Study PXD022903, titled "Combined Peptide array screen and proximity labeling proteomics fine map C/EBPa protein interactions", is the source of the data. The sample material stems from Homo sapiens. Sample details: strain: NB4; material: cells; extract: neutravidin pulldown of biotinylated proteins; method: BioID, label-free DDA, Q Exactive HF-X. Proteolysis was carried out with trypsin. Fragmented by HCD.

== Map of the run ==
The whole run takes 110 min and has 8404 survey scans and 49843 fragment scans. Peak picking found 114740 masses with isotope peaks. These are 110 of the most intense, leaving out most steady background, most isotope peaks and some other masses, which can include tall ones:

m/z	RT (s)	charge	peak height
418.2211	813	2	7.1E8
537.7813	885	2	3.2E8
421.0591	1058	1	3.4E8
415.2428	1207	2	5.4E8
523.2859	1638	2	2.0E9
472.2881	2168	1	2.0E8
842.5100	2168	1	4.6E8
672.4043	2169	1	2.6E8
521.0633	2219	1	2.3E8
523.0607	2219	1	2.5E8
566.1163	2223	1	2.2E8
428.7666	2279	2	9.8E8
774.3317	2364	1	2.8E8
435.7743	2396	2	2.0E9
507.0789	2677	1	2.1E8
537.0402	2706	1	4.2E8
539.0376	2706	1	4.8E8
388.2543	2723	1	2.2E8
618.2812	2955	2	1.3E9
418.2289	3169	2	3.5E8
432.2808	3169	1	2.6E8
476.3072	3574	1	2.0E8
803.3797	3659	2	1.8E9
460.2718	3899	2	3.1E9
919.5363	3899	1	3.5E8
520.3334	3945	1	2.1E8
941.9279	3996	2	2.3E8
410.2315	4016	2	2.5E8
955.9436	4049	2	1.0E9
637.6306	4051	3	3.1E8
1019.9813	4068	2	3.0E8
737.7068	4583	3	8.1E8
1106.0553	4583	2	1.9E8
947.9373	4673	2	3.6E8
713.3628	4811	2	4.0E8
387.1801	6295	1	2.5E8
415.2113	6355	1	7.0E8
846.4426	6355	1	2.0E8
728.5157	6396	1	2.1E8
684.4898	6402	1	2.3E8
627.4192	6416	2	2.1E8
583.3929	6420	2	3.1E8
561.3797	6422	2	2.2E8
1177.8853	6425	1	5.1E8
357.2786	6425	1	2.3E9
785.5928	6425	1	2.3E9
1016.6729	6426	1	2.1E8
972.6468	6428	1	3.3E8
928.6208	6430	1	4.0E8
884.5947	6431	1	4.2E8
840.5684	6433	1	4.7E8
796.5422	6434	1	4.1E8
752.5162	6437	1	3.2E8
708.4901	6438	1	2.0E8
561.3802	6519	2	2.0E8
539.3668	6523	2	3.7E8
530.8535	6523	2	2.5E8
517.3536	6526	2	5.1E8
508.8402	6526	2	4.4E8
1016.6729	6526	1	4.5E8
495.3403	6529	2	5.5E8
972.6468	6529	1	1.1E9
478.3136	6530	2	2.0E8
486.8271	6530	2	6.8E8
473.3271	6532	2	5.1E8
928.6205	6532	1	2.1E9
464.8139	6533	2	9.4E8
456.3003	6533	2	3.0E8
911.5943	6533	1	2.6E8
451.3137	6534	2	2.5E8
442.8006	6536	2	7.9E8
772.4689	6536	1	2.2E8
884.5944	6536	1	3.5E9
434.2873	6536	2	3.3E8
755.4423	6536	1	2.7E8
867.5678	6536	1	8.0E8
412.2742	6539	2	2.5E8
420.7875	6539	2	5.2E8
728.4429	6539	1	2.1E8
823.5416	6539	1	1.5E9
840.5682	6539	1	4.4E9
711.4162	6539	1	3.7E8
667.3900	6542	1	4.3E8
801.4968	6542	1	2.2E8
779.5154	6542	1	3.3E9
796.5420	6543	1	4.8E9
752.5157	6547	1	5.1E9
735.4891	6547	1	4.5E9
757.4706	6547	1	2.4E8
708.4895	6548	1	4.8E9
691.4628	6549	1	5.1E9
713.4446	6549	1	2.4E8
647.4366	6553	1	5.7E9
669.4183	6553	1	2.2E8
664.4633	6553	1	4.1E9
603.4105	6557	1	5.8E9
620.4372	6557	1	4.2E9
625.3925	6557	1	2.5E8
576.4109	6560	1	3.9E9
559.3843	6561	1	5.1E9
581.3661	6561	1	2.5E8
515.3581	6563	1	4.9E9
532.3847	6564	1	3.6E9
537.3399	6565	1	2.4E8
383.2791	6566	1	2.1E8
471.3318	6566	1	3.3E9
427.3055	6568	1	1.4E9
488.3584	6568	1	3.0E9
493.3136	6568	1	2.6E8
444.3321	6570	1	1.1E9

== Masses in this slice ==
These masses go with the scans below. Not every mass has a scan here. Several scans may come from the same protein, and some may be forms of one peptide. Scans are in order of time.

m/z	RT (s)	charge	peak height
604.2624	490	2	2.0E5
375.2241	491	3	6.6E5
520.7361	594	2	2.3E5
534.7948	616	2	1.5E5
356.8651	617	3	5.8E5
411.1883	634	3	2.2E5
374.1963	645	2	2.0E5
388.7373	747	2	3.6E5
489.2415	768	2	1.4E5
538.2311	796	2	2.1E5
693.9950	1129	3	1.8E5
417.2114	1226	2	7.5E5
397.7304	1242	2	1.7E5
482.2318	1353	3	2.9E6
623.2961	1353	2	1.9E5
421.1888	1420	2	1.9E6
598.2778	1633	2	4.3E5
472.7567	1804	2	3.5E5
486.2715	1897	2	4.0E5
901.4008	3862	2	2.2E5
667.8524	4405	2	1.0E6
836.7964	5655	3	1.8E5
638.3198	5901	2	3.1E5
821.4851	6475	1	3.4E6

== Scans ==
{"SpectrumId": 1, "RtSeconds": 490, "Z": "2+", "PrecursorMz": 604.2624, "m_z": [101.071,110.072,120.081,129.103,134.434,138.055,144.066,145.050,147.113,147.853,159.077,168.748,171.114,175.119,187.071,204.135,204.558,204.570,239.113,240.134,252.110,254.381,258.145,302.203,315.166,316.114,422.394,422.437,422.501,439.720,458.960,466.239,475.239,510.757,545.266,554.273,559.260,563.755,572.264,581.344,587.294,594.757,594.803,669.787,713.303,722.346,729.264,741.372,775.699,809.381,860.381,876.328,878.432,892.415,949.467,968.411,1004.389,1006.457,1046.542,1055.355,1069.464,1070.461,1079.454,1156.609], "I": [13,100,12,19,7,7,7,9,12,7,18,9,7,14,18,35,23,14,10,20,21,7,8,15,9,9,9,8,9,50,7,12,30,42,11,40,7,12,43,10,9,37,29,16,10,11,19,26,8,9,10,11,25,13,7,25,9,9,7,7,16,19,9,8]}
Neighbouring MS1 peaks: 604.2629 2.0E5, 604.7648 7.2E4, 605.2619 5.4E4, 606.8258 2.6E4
Assignments: 147.113 (y1 +K), 204.135 (y2 +G), 722.346 (y7), 809.381 (y8 +S), 1070.461 (y10 +NM(+15.99)), 252.110 (b2 +HN), 729.264 (b7), 876.328 (b8 +F), 1004.389 (b9 +Q), 129.103 (y1-18), 315.166 (y3-17), 892.415 (y9-64), 1006.457 (y10-64), 572.264 (parent-64^2), 101.071 (Q immonium), 110.072 (H immonium), 120.081 (F immonium)
Best match: HNM(+15.99)SGGEFQGK (99%)
From: Mediator of RNA polymerase II transcription subunit 1 (MED1, Q15648)

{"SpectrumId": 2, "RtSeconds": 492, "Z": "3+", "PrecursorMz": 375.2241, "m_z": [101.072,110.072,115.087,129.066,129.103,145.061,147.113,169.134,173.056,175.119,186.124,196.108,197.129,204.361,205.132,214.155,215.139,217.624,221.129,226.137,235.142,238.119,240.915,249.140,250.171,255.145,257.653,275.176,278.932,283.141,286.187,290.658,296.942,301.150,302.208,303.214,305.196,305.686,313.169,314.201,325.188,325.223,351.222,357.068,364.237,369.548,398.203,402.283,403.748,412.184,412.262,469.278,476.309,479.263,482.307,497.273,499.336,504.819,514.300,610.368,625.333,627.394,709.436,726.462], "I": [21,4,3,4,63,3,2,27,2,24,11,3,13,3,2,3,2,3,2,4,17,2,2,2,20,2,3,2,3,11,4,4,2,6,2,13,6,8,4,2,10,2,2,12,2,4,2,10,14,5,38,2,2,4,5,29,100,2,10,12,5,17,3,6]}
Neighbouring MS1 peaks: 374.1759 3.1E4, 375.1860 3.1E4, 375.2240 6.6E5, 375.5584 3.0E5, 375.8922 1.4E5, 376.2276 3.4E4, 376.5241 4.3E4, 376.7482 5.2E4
Assignments: 175.119 (y1 +R), 303.214 (y2 +K), 402.283 (y3 +V), 499.336 (y4 +P), 250.171 (y4^2), 627.394 (y5 +Q), 314.201 (y5^2), 726.462 (y6 +V), 412.262 (y7^2 +P), 275.176 (y7^3), 476.309 (y8^2 +K), 504.819 (y9^2 +G), 173.056 (b2 +DG), 301.150 (b3 +K), 398.203 (b4 +P), 497.273 (b5 +V), 249.140 (b5^2), 625.333 (b6 +Q), 313.169 (b6^2), 286.187 (y2-17), 482.307 (y4-17), 610.368 (y5-17), 305.686 (y5-17^2), 709.436 (y6-17), 403.748 (y7-17^2), 283.141 (b3-18), 479.263 (b5-18), 145.061 (a2), 469.278 (a5), 369.548 (parent-17^3), 169.134 (PV-28 internal), 186.124 (GK internal), 197.129 (PV internal), 325.188 (PVQ internal), 325.223 (KPV internal), 101.072 (Q immonium)
Best match: DGKPVQPVKR (99%)
From: Zinc finger matrin-type protein 2 (ZMAT2, Q96NC0)

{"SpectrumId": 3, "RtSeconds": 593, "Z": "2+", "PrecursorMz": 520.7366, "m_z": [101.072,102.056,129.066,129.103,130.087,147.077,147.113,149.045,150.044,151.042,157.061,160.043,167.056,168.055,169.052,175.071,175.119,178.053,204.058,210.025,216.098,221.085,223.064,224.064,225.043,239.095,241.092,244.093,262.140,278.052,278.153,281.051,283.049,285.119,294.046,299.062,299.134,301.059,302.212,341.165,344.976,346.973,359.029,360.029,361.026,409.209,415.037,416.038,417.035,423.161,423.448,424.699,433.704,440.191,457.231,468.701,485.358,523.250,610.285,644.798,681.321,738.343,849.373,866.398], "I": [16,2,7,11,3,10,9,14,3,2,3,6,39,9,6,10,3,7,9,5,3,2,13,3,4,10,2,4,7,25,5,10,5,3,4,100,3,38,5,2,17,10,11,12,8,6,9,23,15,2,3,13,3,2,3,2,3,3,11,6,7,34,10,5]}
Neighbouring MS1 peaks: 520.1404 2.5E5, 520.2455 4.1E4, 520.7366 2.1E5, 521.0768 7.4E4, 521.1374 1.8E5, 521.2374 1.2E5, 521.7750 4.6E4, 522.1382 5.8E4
Assignments: 147.113 (y1 +K), 262.140 (y2 +D), 409.209 (y3 +F), 523.250 (y4 +N), 610.285 (y5 +S), 681.321 (y6 +A), 341.165 (y6^2), 738.343 (y7 +G), 866.398 (y8 +Q), 433.704 (y8^2), 175.071 (b2 +SS), 129.103 (y1-18), 130.087 (y1-17), 849.373 (y8-17), 424.699 (y8-18^2), 157.061 (b2-18), 285.119 (b3-18), 147.077 (a2), 216.098 (GAS internal), 101.072 (Q immonium)
Best match: SSQGASNFDK (99%)
From: Wings apart-like protein homolog (WAPL, Q7Z5K2)

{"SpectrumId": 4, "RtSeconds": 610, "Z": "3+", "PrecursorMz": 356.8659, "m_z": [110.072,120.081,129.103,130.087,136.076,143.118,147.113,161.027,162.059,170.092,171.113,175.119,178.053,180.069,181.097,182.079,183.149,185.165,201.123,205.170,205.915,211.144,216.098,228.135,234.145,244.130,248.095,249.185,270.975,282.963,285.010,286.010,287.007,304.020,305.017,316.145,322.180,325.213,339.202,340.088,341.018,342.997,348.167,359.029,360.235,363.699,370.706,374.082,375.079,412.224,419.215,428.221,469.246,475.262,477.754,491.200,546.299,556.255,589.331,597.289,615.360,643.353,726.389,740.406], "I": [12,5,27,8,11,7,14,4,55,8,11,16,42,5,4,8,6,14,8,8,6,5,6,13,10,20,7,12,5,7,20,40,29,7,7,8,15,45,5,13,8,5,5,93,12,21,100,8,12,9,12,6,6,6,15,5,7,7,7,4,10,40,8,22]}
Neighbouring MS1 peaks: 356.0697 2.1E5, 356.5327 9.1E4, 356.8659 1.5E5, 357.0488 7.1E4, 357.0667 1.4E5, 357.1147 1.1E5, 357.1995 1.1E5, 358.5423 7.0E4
Assignments: 175.119 (y1 +R), 360.235 (y3 +GK), 475.262 (y4 +D), 546.299 (y5 +A), 643.353 (y6 +P), 322.180 (y6^2), 740.406 (y7 +P), 370.706 (y7^2), 171.113 (b2 +LG), 228.135 (b3 +G), 412.224 (y8-18^2), 469.246 (y10-18^2), 143.118 (a2), 216.098 (GGT internal)
Best match: LGGTPPADGKR (99%)
From: Zinc finger and BTB domain-containing protein 9 (ZBTB9, Q96C00)

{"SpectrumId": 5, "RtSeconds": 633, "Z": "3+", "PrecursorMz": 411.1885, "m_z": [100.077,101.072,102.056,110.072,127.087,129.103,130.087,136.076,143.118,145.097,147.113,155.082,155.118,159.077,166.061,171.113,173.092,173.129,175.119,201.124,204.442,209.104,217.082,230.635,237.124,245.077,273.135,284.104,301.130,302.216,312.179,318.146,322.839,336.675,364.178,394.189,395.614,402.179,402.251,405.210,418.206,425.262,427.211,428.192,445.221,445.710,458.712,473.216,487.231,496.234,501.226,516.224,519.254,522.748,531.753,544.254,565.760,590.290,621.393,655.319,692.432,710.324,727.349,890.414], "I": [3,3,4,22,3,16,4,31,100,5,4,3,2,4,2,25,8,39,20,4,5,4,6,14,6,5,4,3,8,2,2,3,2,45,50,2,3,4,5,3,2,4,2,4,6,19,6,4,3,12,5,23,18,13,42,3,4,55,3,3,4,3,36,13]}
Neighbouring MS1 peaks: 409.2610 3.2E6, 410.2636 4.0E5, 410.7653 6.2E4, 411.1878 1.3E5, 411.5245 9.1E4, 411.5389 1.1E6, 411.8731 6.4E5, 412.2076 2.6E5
Assignments: 175.119 (y1 +R), 230.635 (y3^2 +ER), 336.675 (y5^2 +PD), 394.189 (y6^2 +D), 458.712 (y7^2 +E), 516.224 (y8^2 +D), 565.760 (y9^2 +V), 201.124 (b2 +TV), 655.319 (y5-17), 173.129 (a2), 102.056 (E immonium)
Best match: TVDEDPDERR (99%)
From: Cyclic AMP-dependent transcription factor ATF-7 (ATF7, P17544)
Further peaks fit a co-eluting peptide: AVATYHANTER (3+, m/z 411.54): 171.113 (b2), 405.210 (y3), 519.254 (y4), 590.290 (y5), 727.349 (y6), 890.414 (y7)

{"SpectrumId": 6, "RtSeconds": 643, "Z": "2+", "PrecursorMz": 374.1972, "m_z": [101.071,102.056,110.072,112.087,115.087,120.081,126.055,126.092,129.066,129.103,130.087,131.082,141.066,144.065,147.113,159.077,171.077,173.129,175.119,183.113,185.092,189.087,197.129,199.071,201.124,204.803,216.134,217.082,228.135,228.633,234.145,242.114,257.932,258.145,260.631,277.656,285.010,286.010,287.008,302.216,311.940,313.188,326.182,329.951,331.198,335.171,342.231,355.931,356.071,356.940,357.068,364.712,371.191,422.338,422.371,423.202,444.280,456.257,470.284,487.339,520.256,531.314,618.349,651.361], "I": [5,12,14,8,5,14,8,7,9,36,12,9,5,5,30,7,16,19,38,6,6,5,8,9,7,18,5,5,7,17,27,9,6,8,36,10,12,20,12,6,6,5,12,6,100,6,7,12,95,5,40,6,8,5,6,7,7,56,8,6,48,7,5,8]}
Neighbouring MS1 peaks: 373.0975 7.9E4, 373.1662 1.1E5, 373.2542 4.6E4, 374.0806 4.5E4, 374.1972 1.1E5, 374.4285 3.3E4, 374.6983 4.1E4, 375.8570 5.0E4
Assignments: 147.113 (y1 +K), 234.145 (y2 +S), 331.198 (y3 +P), 444.280 (y4 +L), 531.314 (y5 +S), 618.349 (y6 +S), 217.082 (b2 +ES), 129.103 (y1-18), 130.087 (y1-17), 216.134 (y2-18), 313.188 (y3-18), 199.071 (b2-18), 102.056 (a1), 189.087 (a2)
Best match: ESSLPSK (99%)
From: Erlin-1 (ERLIN1, O75477)

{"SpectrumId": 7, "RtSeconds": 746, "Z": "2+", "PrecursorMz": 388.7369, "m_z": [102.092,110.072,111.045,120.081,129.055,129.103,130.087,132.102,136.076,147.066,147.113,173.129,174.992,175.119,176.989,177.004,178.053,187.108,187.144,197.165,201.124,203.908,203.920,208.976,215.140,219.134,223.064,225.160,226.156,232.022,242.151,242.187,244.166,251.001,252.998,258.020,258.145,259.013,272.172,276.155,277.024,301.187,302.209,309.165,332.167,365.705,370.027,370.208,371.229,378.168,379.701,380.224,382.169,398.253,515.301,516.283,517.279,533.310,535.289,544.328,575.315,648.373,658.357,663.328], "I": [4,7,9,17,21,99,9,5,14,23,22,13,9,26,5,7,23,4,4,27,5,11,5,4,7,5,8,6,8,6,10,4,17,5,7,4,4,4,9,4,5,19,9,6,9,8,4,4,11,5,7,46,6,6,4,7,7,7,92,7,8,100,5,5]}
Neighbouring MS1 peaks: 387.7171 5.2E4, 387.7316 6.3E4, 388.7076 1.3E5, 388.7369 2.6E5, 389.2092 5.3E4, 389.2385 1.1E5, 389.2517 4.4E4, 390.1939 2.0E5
Assignments: 147.113 (y1 +K), 244.166 (y2 +P), 301.187 (y3 +G), 535.289 (y5 +FS), 648.373 (y6 +I), 242.187 (b2 +KI), 533.310 (b5 +FSG), 129.103 (y1-18), 130.087 (y1-17), 226.156 (y2-18), 370.208 (y4-18), 517.279 (y5-18), 225.160 (b2-17), 515.301 (b5-18), 516.283 (b5-17), 380.224 (parent-17^2), 120.081 (F immonium)
Best match: KIFSGPK (98%)
From: Wings apart-like protein homolog (WAPL, Q7Z5K2) (or a close relative)

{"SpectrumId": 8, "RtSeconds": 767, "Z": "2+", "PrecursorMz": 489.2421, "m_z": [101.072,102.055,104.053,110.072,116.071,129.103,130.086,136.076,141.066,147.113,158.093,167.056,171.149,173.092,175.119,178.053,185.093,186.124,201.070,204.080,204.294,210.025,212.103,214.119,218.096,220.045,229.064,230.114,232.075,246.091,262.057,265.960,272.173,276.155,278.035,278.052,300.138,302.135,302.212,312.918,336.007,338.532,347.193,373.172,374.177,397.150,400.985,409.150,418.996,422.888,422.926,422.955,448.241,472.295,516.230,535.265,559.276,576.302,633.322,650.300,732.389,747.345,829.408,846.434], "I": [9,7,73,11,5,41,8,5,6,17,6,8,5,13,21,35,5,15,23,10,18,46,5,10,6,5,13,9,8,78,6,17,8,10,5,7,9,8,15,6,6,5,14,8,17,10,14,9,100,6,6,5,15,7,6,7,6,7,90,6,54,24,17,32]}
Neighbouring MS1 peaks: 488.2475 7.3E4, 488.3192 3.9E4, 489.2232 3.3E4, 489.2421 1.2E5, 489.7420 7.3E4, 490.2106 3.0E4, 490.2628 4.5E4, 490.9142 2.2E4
Assignments: 147.113 (y1 +K), 276.155 (y2 +E), 347.193 (y3 +A), 448.241 (y4 +T), 576.302 (y5 +Q), 633.322 (y6 +G), 732.389 (y7 +V), 846.434 (y8 +N), 246.091 (b2 +MN), 129.103 (y1-18), 130.086 (y1-17), 559.276 (y5-17), 829.408 (y8-17), 229.064 (b2-17), 218.096 (a2), 173.092 (TA internal), 186.124 (NV-28 internal), 212.103 (QT-18 internal), 214.119 (NV internal), 230.114 (QT internal), 302.135 (TAE internal), 101.072 (Q immonium), 102.055 (E immonium), 104.053 (M immonium)
Best match: MNVGQTAEK (99%)
From: Nucleus accumbens-associated protein 1 (NACC1, Q96RE7)

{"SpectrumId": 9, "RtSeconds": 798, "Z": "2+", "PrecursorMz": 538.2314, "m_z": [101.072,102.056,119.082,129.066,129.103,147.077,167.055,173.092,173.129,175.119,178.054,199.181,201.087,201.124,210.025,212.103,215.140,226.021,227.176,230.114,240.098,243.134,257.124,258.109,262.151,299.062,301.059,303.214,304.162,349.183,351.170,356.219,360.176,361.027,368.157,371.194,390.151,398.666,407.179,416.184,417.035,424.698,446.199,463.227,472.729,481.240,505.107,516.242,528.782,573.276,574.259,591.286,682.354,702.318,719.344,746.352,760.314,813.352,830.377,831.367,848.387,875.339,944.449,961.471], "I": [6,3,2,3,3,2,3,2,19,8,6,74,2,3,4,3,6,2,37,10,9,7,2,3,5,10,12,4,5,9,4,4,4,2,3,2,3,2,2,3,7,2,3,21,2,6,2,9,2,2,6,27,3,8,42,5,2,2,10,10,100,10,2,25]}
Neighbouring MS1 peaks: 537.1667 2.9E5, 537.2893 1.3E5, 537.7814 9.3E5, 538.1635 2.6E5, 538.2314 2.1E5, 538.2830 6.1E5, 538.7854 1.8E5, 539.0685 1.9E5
Assignments: 175.119 (y1 +R), 304.162 (y2 +E), 516.242 (y4 +PD), 760.314 (y6 +ED), 875.339 (y7 +D), 201.124 (b2 +TV), 173.129 (a2), 102.056 (E immonium)
Best match: TVDEDPDER (90%)
From: Cyclic AMP-dependent transcription factor ATF-7 (ATF7, P17544)

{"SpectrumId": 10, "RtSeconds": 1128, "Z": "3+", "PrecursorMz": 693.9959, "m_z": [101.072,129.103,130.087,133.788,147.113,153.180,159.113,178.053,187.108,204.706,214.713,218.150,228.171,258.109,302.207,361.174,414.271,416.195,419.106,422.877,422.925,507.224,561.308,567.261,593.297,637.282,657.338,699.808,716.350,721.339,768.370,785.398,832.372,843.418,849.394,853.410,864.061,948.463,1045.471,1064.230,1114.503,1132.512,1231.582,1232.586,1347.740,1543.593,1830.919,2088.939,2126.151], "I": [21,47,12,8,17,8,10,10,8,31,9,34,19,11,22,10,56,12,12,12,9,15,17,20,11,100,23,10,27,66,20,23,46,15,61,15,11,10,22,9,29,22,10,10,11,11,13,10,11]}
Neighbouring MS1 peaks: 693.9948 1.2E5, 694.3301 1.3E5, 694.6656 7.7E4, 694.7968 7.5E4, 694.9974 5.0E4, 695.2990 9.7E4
Assignments: 147.113 (y1 +K), 218.150 (y2 +A), 159.113 (y3^2 +V), 414.271 (y4 +P), 561.308 (y5 +M(+15.99)), 721.339 (y6 +C(+57.02)), 361.174 (y6^2), 849.394 (y7 +Q), 948.463 (y8 +V), 228.171 (b2 +VK), 843.418 (b7), 1045.471 (b9 +SD), 1132.512 (b10 +S), 1231.582 (b11 +V), 129.103 (y1-18), 130.087 (y1-17), 657.338 (y6-64), 785.398 (y7-64), 832.372 (y7-17), 1114.503 (b10-18), 187.108 (SV internal), 258.109 (EQ internal), 101.072 (Q immonium), 1232.586 (b11+i)
Best match: VKTEQQESDSVQC(+57.02)M(+15.99)PVAK (99%)
From: Nucleus accumbens-associated protein 1 (NACC1, Q96RE7)

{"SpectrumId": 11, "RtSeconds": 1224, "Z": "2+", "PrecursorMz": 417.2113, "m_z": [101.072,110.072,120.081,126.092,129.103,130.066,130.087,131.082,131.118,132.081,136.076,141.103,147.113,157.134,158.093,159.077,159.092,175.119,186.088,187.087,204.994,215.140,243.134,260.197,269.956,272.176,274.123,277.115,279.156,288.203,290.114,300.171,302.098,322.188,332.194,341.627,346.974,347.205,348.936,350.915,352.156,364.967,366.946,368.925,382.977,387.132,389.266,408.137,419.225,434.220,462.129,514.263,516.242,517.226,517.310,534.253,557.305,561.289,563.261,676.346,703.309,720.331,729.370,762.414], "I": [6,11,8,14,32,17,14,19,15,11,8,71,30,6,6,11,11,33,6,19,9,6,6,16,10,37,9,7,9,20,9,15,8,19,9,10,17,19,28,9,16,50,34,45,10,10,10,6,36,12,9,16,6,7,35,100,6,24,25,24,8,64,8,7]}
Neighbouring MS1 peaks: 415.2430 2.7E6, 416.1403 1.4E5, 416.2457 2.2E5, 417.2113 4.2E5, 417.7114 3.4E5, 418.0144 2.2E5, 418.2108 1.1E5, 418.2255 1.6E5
Assignments: 147.113 (y1 +K), 332.194 (y3 +GQ), 419.225 (y4 +S), 534.253 (y5 +D), 720.331 (y6 +W), 300.171 (b2 +LW), 129.103 (y1-18), 130.087 (y1-17), 516.242 (y5-18), 517.226 (y5-17), 703.309 (y6-17), 352.156 (y6-17^2), 272.176 (a2), 101.072 (Q immonium), 159.092 (W immonium)
Best match: LWDSGQK (99%)
From: Nucleus accumbens-associated protein 1 (NACC1, Q96RE7)

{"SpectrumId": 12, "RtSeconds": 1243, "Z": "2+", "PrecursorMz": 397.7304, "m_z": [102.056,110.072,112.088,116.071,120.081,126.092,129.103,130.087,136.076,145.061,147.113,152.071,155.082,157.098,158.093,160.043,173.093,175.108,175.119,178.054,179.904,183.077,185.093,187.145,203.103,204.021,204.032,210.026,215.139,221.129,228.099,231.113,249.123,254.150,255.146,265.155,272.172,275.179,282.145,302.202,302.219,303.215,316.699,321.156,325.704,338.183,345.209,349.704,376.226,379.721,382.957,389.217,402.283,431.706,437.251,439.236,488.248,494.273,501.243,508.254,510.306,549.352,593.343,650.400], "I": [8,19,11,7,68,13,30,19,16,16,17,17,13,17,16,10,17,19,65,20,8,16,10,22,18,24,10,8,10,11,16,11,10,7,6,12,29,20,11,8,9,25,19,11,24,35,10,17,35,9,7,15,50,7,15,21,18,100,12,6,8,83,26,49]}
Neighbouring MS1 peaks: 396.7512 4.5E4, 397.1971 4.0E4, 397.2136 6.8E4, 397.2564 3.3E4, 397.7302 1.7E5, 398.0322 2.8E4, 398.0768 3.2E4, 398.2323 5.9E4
Assignments: 175.119 (y1 +R), 338.183 (y2 +Y), 437.251 (y3 +V), 494.273 (y4 +G), 173.093 (b2 +TA), 158.093 (y1-17), 321.156 (y2-17), 155.082 (b2-18), 389.217 (parent-17^2), 112.088 (R-17 immonium), 136.076 (Y immonium)
Best match: TAKGVYR (98%)
From: KH domain-containing, RNA-binding, signal transduction-associated protein 3 (KHDRBS3, O75525)

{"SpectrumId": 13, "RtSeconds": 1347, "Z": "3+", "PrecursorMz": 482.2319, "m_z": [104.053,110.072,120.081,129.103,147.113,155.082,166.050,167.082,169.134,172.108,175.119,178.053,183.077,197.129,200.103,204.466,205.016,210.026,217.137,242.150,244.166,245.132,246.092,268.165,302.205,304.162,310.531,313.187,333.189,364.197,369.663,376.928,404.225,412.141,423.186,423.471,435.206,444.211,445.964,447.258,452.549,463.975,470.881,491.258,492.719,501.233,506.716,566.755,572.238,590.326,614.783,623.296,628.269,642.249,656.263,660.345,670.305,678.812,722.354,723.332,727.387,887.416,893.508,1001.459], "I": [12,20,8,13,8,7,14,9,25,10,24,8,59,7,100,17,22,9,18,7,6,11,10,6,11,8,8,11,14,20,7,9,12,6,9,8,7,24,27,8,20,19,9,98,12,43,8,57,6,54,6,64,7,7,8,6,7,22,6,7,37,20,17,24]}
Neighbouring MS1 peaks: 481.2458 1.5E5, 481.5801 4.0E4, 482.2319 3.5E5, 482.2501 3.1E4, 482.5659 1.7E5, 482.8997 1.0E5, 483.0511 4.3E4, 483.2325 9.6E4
Assignments: 175.119 (y1 +R), 333.189 (y3 +GT), 404.225 (y4 +A), 491.258 (y5 +S), 590.326 (y6 +V), 727.387 (y7 +H), 364.197 (y7^2), 887.416 (y8 +C(+57.02)), 444.211 (y8^2), 1001.459 (y9 +N), 501.233 (y9^2), 566.755 (y10^2 +M), 623.296 (y11^2 +L), 200.103 (b2 +AQ), 313.187 (b3 +L), 435.206 (y8-18^2), 492.719 (y9-17^2), 614.783 (y11-17^2), 678.812 (y12-17^2), 183.077 (b2-17), 172.108 (a2), 217.137 (LM-28 internal), 242.150 (QL internal), 245.132 (LM internal), 246.092 (MN internal), 412.141 (NC(+57.02)H internal), 104.053 (M immonium), 110.072 (H immonium)
Best match: AQLMNC(+57.02)HVSAGTR (99%)
From: Nucleus accumbens-associated protein 1 (NACC1, Q96RE7)

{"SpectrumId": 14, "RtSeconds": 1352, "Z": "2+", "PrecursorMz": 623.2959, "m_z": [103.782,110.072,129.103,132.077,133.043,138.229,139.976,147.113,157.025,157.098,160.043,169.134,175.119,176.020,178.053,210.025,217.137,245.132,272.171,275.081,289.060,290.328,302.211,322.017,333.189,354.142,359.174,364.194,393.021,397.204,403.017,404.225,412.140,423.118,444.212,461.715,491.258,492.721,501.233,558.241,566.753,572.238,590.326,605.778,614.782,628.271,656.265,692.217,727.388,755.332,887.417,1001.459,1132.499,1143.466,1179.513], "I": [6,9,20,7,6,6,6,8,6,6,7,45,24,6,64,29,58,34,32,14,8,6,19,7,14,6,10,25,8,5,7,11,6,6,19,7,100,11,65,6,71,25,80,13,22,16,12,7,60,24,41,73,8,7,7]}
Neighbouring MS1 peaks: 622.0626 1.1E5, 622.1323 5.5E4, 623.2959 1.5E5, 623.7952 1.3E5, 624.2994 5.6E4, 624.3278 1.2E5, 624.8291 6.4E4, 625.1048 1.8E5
Relative to scan 13, this peptide measures about 199.10 Da lighter. The two peak together, so the shorter may have broken off the longer in the ion source. Shared peaks include scan 13's y6, y7, y7^2, y8, y8^2, y9, y9^2 and y10^2.
Assignments: 175.119 (y1 +R), 333.189 (y3 +GT), 404.225 (y4 +A), 491.258 (y5 +S), 590.326 (y6 +V), 727.388 (y7 +H), 364.194 (y7^2), 887.417 (y8 +C(+57.02)), 444.212 (y8^2), 1001.459 (y9 +N), 501.233 (y9^2), 1132.499 (y10 +M), 566.753 (y10^2), 245.132 (b2 +LM), 359.174 (b3 +N), 656.265 (b5 +C(+57.02)H), 755.332 (b6 +V), 492.721 (y9-17^2), 558.241 (y10-17^2), 217.137 (a2), 628.271 (a5), 614.782 (parent-17^2), 275.081 (NC(+57.02) internal), 412.140 (NC(+57.02)H internal), 110.072 (H immonium), 133.043 (C(cam) immonium)
Best match: LMNC(+57.02)HVSAGTR (99%)
From: Nucleus accumbens-associated protein 1 (NACC1, Q96RE7)

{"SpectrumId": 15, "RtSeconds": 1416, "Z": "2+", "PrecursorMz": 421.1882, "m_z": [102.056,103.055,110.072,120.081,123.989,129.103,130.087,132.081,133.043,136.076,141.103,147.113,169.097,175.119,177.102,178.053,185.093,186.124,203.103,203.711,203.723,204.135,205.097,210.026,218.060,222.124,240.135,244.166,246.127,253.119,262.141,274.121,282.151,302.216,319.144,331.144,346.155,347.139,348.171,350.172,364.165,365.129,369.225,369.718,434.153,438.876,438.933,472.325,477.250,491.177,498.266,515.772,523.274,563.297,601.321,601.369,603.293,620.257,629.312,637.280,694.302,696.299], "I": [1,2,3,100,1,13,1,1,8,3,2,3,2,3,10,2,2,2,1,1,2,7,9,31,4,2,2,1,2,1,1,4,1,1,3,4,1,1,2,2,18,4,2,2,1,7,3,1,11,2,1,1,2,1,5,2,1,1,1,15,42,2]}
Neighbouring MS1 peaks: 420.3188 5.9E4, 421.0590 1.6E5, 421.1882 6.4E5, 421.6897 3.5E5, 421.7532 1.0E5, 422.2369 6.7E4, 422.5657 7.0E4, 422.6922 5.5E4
Assignments: 147.113 (y1 +K), 204.135 (y2 +G), 364.165 (y3 +C(+57.02)), 477.250 (y4 +L), 637.280 (y5 +C(+57.02)), 319.144 (y5^2), 694.302 (y6 +G), 205.097 (b2 +FG), 365.129 (b3 +C(+57.02)), 129.103 (y1-18), 130.087 (y1-17), 186.124 (y2-18), 346.155 (y3-18), 347.139 (y3-17), 620.257 (y5-17), 177.102 (a2), 218.060 (GC(+57.02) internal), 246.127 (C(+57.02)L-28 internal), 274.121 (C(+57.02)L internal), 331.144 (GC(+57.02)L internal), 434.153 (C(+57.02)LC(+57.02) internal), 491.177 (GC(+57.02)LC(+57.02) internal), 120.081 (F immonium), 133.043 (C(cam) immonium)
Best match: FGC(+57.02)LC(+57.02)GK (99%)
From: Zinc finger and BTB domain-containing protein 9 (ZBTB9, Q96C00)

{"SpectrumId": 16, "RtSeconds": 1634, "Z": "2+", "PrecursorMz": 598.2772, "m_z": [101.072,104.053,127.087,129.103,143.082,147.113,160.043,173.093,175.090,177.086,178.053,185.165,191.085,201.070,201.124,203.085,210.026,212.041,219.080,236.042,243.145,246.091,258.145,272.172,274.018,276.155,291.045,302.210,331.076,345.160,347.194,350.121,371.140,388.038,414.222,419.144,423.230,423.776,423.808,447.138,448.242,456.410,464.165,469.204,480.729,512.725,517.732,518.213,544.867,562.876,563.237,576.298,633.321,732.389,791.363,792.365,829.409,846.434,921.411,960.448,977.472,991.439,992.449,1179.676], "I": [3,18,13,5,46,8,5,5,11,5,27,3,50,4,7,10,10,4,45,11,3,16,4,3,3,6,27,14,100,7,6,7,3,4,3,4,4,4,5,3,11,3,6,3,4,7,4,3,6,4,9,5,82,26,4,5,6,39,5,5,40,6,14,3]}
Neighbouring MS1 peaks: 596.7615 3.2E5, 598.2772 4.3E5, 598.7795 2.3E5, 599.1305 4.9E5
Relative to scan 8, this peptide measures about 218.07 Da heavier. Recurring here: scan 8's y1, y2, y3, y4, y5, y6, y7 and y8. Shifted by that mass: that scan's b2 to 464.165 (b4 here).
Assignments: 147.113 (y1 +K), 276.155 (y2 +E), 347.194 (y3 +A), 448.242 (y4 +T), 576.298 (y5 +Q), 633.321 (y6 +G), 732.389 (y7 +V), 846.434 (y8 +N), 977.472 (y9 +M), 219.080 (b2 +SM), 350.121 (b3 +M), 464.165 (b4 +N), 563.237 (b5 +V), 129.103 (y1-18), 258.145 (y2-18), 829.409 (y8-17), 960.448 (y9-17), 480.729 (y9-17^2), 201.070 (b2-18), 447.138 (b4-17), 191.085 (a2), 173.093 (TA internal), 246.091 (MN internal), 345.160 (MNV internal), 101.072 (Q immonium), 104.053 (M immonium)
Best match: SMMNVGQTAEK (99%)
From: Nucleus accumbens-associated protein 1 (NACC1, Q96RE7)

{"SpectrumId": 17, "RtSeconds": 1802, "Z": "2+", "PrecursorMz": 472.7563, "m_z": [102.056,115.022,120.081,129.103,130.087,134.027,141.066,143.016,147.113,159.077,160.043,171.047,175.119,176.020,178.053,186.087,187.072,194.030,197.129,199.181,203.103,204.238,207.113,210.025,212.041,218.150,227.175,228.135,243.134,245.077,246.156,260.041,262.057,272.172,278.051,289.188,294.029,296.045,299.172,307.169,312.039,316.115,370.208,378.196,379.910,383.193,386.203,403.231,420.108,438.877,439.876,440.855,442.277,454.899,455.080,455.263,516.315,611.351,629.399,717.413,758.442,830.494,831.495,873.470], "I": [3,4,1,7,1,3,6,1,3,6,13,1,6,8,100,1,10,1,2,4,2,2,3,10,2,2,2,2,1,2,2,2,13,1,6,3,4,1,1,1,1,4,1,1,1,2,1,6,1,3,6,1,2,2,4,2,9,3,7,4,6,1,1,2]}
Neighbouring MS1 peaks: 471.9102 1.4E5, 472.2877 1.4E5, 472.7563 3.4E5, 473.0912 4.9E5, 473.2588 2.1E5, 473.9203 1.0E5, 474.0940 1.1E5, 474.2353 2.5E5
Assignments: 147.113 (y1 +K), 218.150 (y2 +A), 289.188 (y3 +A), 403.231 (y4 +N), 516.315 (y5 +I), 629.399 (y6 +L), 758.442 (y7 +E), 873.470 (y8 +D), 187.072 (b2 +AD), 316.115 (b3 +E), 129.103 (y1-18), 130.087 (y1-17), 386.203 (y4-17), 159.077 (a2), 102.056 (E immonium)
Best match: ADELINAAK (99%)
From: Small ribosomal subunit protein uS7 (RPS5, P46782)

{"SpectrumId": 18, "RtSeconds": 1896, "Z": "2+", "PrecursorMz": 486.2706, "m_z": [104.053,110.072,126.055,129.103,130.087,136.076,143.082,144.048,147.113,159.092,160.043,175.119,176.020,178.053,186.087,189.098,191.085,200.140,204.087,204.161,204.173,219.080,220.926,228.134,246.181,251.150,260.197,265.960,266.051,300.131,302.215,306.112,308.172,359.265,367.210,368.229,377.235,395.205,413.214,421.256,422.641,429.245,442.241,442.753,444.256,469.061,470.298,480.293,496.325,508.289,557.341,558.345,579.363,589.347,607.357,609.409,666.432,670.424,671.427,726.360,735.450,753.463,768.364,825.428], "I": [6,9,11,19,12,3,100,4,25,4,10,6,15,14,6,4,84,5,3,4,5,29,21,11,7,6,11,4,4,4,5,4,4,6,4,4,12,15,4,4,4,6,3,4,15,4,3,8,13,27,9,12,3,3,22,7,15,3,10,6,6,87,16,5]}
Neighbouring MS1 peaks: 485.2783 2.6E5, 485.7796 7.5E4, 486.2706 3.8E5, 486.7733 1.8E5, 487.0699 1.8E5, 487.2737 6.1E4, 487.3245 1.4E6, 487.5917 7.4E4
Assignments: 147.113 (y1 +K), 246.181 (y2 +V), 359.265 (y3 +L), 496.325 (y4 +H), 609.409 (y5 +L), 666.432 (y6 +G), 753.463 (y7 +S), 377.235 (y7^2), 442.753 (y8^2 +M), 219.080 (b2 +SM), 306.112 (b3 +S), 726.360 (b7), 825.428 (b8 +V), 413.214 (b8^2), 129.103 (y1-18), 130.087 (y1-17), 735.450 (y7-18), 368.229 (y7-18^2), 191.085 (a2), 251.150 (LH internal), 308.172 (GLH internal), 395.205 (SGLH internal), 421.256 (GLHL internal), 104.053 (M immonium), 110.072 (H immonium)
Best match: SMSGLHLVK (99%)
From: Acetyl-CoA carboxylase 1 (ACACA, Q13085) (or a close relative)

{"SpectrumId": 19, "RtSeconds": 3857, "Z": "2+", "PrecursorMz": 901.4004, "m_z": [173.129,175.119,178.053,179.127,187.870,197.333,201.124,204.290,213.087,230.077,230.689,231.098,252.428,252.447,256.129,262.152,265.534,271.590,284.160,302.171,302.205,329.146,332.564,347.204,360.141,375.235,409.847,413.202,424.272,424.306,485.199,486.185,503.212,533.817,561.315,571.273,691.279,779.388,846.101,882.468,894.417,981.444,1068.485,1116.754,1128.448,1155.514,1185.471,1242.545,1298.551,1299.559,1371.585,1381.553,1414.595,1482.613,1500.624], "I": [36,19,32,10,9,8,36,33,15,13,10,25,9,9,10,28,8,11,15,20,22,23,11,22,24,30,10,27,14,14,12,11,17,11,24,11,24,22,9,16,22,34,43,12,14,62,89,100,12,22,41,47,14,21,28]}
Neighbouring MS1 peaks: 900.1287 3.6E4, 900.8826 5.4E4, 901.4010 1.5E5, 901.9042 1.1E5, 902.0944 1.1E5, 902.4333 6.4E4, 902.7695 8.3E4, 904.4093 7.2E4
Assignments: 175.119 (y1 +R), 262.152 (y2 +S), 375.235 (y3 +L), 561.315 (y4 +W), 779.388 (y6 +SM), 894.417 (y7 +D), 981.444 (y8 +S), 1068.485 (y9 +S), 1155.514 (y10 +S), 1242.545 (y11 +S), 1371.585 (y12 +E), 1500.624 (y13 +E), 201.124 (b2 +SL), 302.171 (b3 +T), 1482.613 (y13-18), 284.160 (b3-18), 413.202 (b4-18), 173.129 (a2), 213.087 (TE-18 internal), 231.098 (TE internal), 360.141 (TEE internal)
Best match: SLTEESSSSDSMWLSR (99%)
From: Cohesin subunit SA-2 (STAG2, Q8N3U4)

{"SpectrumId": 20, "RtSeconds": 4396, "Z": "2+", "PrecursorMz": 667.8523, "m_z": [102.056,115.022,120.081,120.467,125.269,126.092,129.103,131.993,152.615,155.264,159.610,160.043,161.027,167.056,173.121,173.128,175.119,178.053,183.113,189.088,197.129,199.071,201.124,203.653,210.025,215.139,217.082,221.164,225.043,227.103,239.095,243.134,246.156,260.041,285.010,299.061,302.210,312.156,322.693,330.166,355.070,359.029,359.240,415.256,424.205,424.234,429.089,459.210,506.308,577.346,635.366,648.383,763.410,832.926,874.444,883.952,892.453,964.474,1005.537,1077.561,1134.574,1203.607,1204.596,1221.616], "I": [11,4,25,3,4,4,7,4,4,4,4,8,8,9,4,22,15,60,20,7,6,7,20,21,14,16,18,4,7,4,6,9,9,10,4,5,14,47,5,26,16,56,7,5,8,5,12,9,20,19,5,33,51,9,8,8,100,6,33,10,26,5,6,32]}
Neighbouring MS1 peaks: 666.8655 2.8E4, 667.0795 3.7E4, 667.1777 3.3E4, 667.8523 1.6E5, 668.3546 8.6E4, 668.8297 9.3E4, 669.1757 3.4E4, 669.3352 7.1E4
Assignments: 175.119 (y1 +R), 246.156 (y2 +A), 359.240 (y3 +L), 506.308 (y4 +F), 577.346 (y5 +A), 648.383 (y6 +A), 763.410 (y7 +D), 892.453 (y8 +E), 1005.537 (y9 +I), 1134.574 (y10 +E), 1221.616 (y11 +S), 201.124 (b2 +IS), 330.166 (b3 +E), 874.444 (y8-18), 1203.607 (y11-18), 1204.596 (y11-17), 183.113 (b2-18), 312.156 (b3-18), 173.128 (a2), 189.088 (SE-28 internal), 199.071 (SE-18 internal), 215.139 (EI-28 internal), 217.082 (SE internal), 243.134 (EI internal), 459.210 (SEIE internal), 102.056 (E immonium), 120.081 (F immonium)
Best match: ISEIEDAAFLAR (99%)
From: Erlin-1 (ERLIN1, O75477) (or a close relative)

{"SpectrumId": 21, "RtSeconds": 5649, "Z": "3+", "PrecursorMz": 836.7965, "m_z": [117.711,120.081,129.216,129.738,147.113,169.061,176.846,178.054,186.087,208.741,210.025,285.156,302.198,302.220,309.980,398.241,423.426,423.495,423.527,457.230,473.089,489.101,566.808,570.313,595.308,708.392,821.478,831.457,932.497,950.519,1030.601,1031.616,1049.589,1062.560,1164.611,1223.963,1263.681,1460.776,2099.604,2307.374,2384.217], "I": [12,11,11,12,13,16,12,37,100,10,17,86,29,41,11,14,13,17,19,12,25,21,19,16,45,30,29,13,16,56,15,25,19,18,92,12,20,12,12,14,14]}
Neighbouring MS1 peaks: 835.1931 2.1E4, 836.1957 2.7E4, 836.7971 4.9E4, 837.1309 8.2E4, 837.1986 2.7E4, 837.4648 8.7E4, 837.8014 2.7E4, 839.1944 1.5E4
Assignments: 147.113 (y1 +K), 595.308 (y5), 708.392 (y6 +I), 821.478 (y7 +L), 950.519 (y8 +E), 1049.589 (y9 +V), 1164.611 (y10 +D), 1263.681 (y11 +V), 186.087 (b2 +GQ), 285.156 (b3 +V), 398.241 (b4 +L), 1030.601 (b10), 1460.776 (y13-18), 169.061 (b2-17), 457.230 (DVEL internal)
Best match: GQVLPAHTLLNTVDVELIYEGVK (99%)
From: Acetyl-CoA carboxylase 1 (ACACA, Q13085)

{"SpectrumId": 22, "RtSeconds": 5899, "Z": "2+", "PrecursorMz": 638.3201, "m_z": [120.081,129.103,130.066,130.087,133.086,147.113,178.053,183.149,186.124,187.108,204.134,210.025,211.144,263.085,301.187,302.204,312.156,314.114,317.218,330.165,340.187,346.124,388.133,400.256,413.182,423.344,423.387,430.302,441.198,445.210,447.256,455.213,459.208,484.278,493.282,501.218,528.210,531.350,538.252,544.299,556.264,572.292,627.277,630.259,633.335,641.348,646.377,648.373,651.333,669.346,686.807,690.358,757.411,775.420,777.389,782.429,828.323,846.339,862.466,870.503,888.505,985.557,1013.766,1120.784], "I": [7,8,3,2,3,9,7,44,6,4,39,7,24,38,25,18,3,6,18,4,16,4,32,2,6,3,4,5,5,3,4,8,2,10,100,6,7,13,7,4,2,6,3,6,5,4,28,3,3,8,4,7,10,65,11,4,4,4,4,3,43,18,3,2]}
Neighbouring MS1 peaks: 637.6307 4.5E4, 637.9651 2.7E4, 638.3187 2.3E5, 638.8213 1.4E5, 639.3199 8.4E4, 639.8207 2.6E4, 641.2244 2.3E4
Assignments: 147.113 (y1 +K), 204.134 (y2 +G), 317.218 (y3 +L), 430.302 (y4 +L), 531.350 (y5 +T), 646.377 (y6 +D), 775.420 (y7 +E), 888.505 (y8 +L), 985.557 (y9 +P), 493.282 (y9^2), 388.133 (b3 +C(+39.99)FP), 501.218 (b4 +L), 630.259 (b5 +E), 846.339 (b7 +DT), 129.103 (y1-18), 130.087 (y1-17), 186.124 (y2-18), 187.108 (y2-17), 757.411 (y7-18), 484.278 (y9-18^2), 828.323 (b7-18), 263.085 (a2), 183.149 (PL-28 internal), 211.144 (PL internal), 312.156 (DTL-18 internal), 330.165 (DTL internal), 340.187 (PLE internal), 346.124 (EDT internal), 455.213 (PLED internal), 459.208 (LEDT internal), 556.264 (PLEDT internal), 669.346 (PLEDTL internal), 120.081 (F immonium)
Best match: C(+39.99)FPLEDTLLGK (75%)
From: Wings apart-like protein homolog (WAPL, Q7Z5K2), if the peptide is right

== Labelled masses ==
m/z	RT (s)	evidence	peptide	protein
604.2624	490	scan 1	HNM(+15.99)SGGEFQGK	MED1
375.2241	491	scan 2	DGKPVQPVKR	ZMAT2
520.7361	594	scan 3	SSQGASNFDK	WAPL
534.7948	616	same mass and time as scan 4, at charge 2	LGGTPPADGKR	ZBTB9
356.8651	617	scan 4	LGGTPPADGKR	ZBTB9
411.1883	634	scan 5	TVDEDPDERR	ATF7
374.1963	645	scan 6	ESSLPSK	ERLIN1
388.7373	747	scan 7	KIFSGPK	WAPL (or a close relative)
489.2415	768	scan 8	MNVGQTAEK	NACC1
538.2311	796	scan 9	TVDEDPDER	ATF7
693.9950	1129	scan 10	VKTEQQESDSVQC(+57.02)M(+15.99)PVAK	NACC1
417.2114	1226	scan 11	LWDSGQK	NACC1
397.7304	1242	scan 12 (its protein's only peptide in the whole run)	TAKGVYR	KHDRBS3 (rests on one peptide)
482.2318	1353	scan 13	AQLMNC(+57.02)HVSAGTR	NACC1
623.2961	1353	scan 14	LMNC(+57.02)HVSAGTR	NACC1
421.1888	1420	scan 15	FGC(+57.02)LC(+57.02)GK	ZBTB9
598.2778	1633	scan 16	SMMNVGQTAEK	NACC1
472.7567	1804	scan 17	ADELINAAK	RPS5
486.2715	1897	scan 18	SMSGLHLVK	ACACA (or a close relative)
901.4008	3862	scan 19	SLTEESSSSDSMWLSR	STAG2
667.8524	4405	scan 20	ISEIEDAAFLAR	ERLIN1 (or a close relative)
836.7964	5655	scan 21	GQVLPAHTLLNTVDVELIYEGVK	ACACA
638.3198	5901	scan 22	C(+39.99)FPLEDTLLGK (uncertain)	WAPL, if the peptide is right
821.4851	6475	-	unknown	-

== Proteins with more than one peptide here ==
- Scans 3 and 7: 2 peptides of Wings apart-like protein homolog (WAPL, Q7Z5K2). These scans cover residues 304-313 and 541-547 of its 1190 residues. 1 of the peptides could also come from a close relative. Scan 22 may belong here too.
- Scans 4 and 15: 2 peptides of Zinc finger and BTB domain-containing protein 9 (ZBTB9, Q96C00). These scans cover residues 373-390 of its 473 residues.
- Scans 5 and 9: 2 peptides of Cyclic AMP-dependent transcription factor ATF-7 (ATF7, P17544). These scans cover residues 326-335 of its 483 residues.
- Scans 6 and 20: 2 peptides of Erlin-1 (ERLIN1, O75477). These scans cover residues 244-255 and 324-330 of its 348 residues. 1 of the peptides could also come from a close relative.
- Scans 8, 10, 11, 13, 14 and 16: 6 peptides of Nucleus accumbens-associated protein 1 (NACC1, Q96RE7). These scans cover residues 166-183, 185-191, 308-318 and 382-394 of its 527 residues.
- Scans 18 and 21: 2 peptides of Acetyl-CoA carboxylase 1 (ACACA, Q13085). These scans cover residues 78-86 and 658-680 of its 2346 residues. 1 of the peptides could also come from a close relative.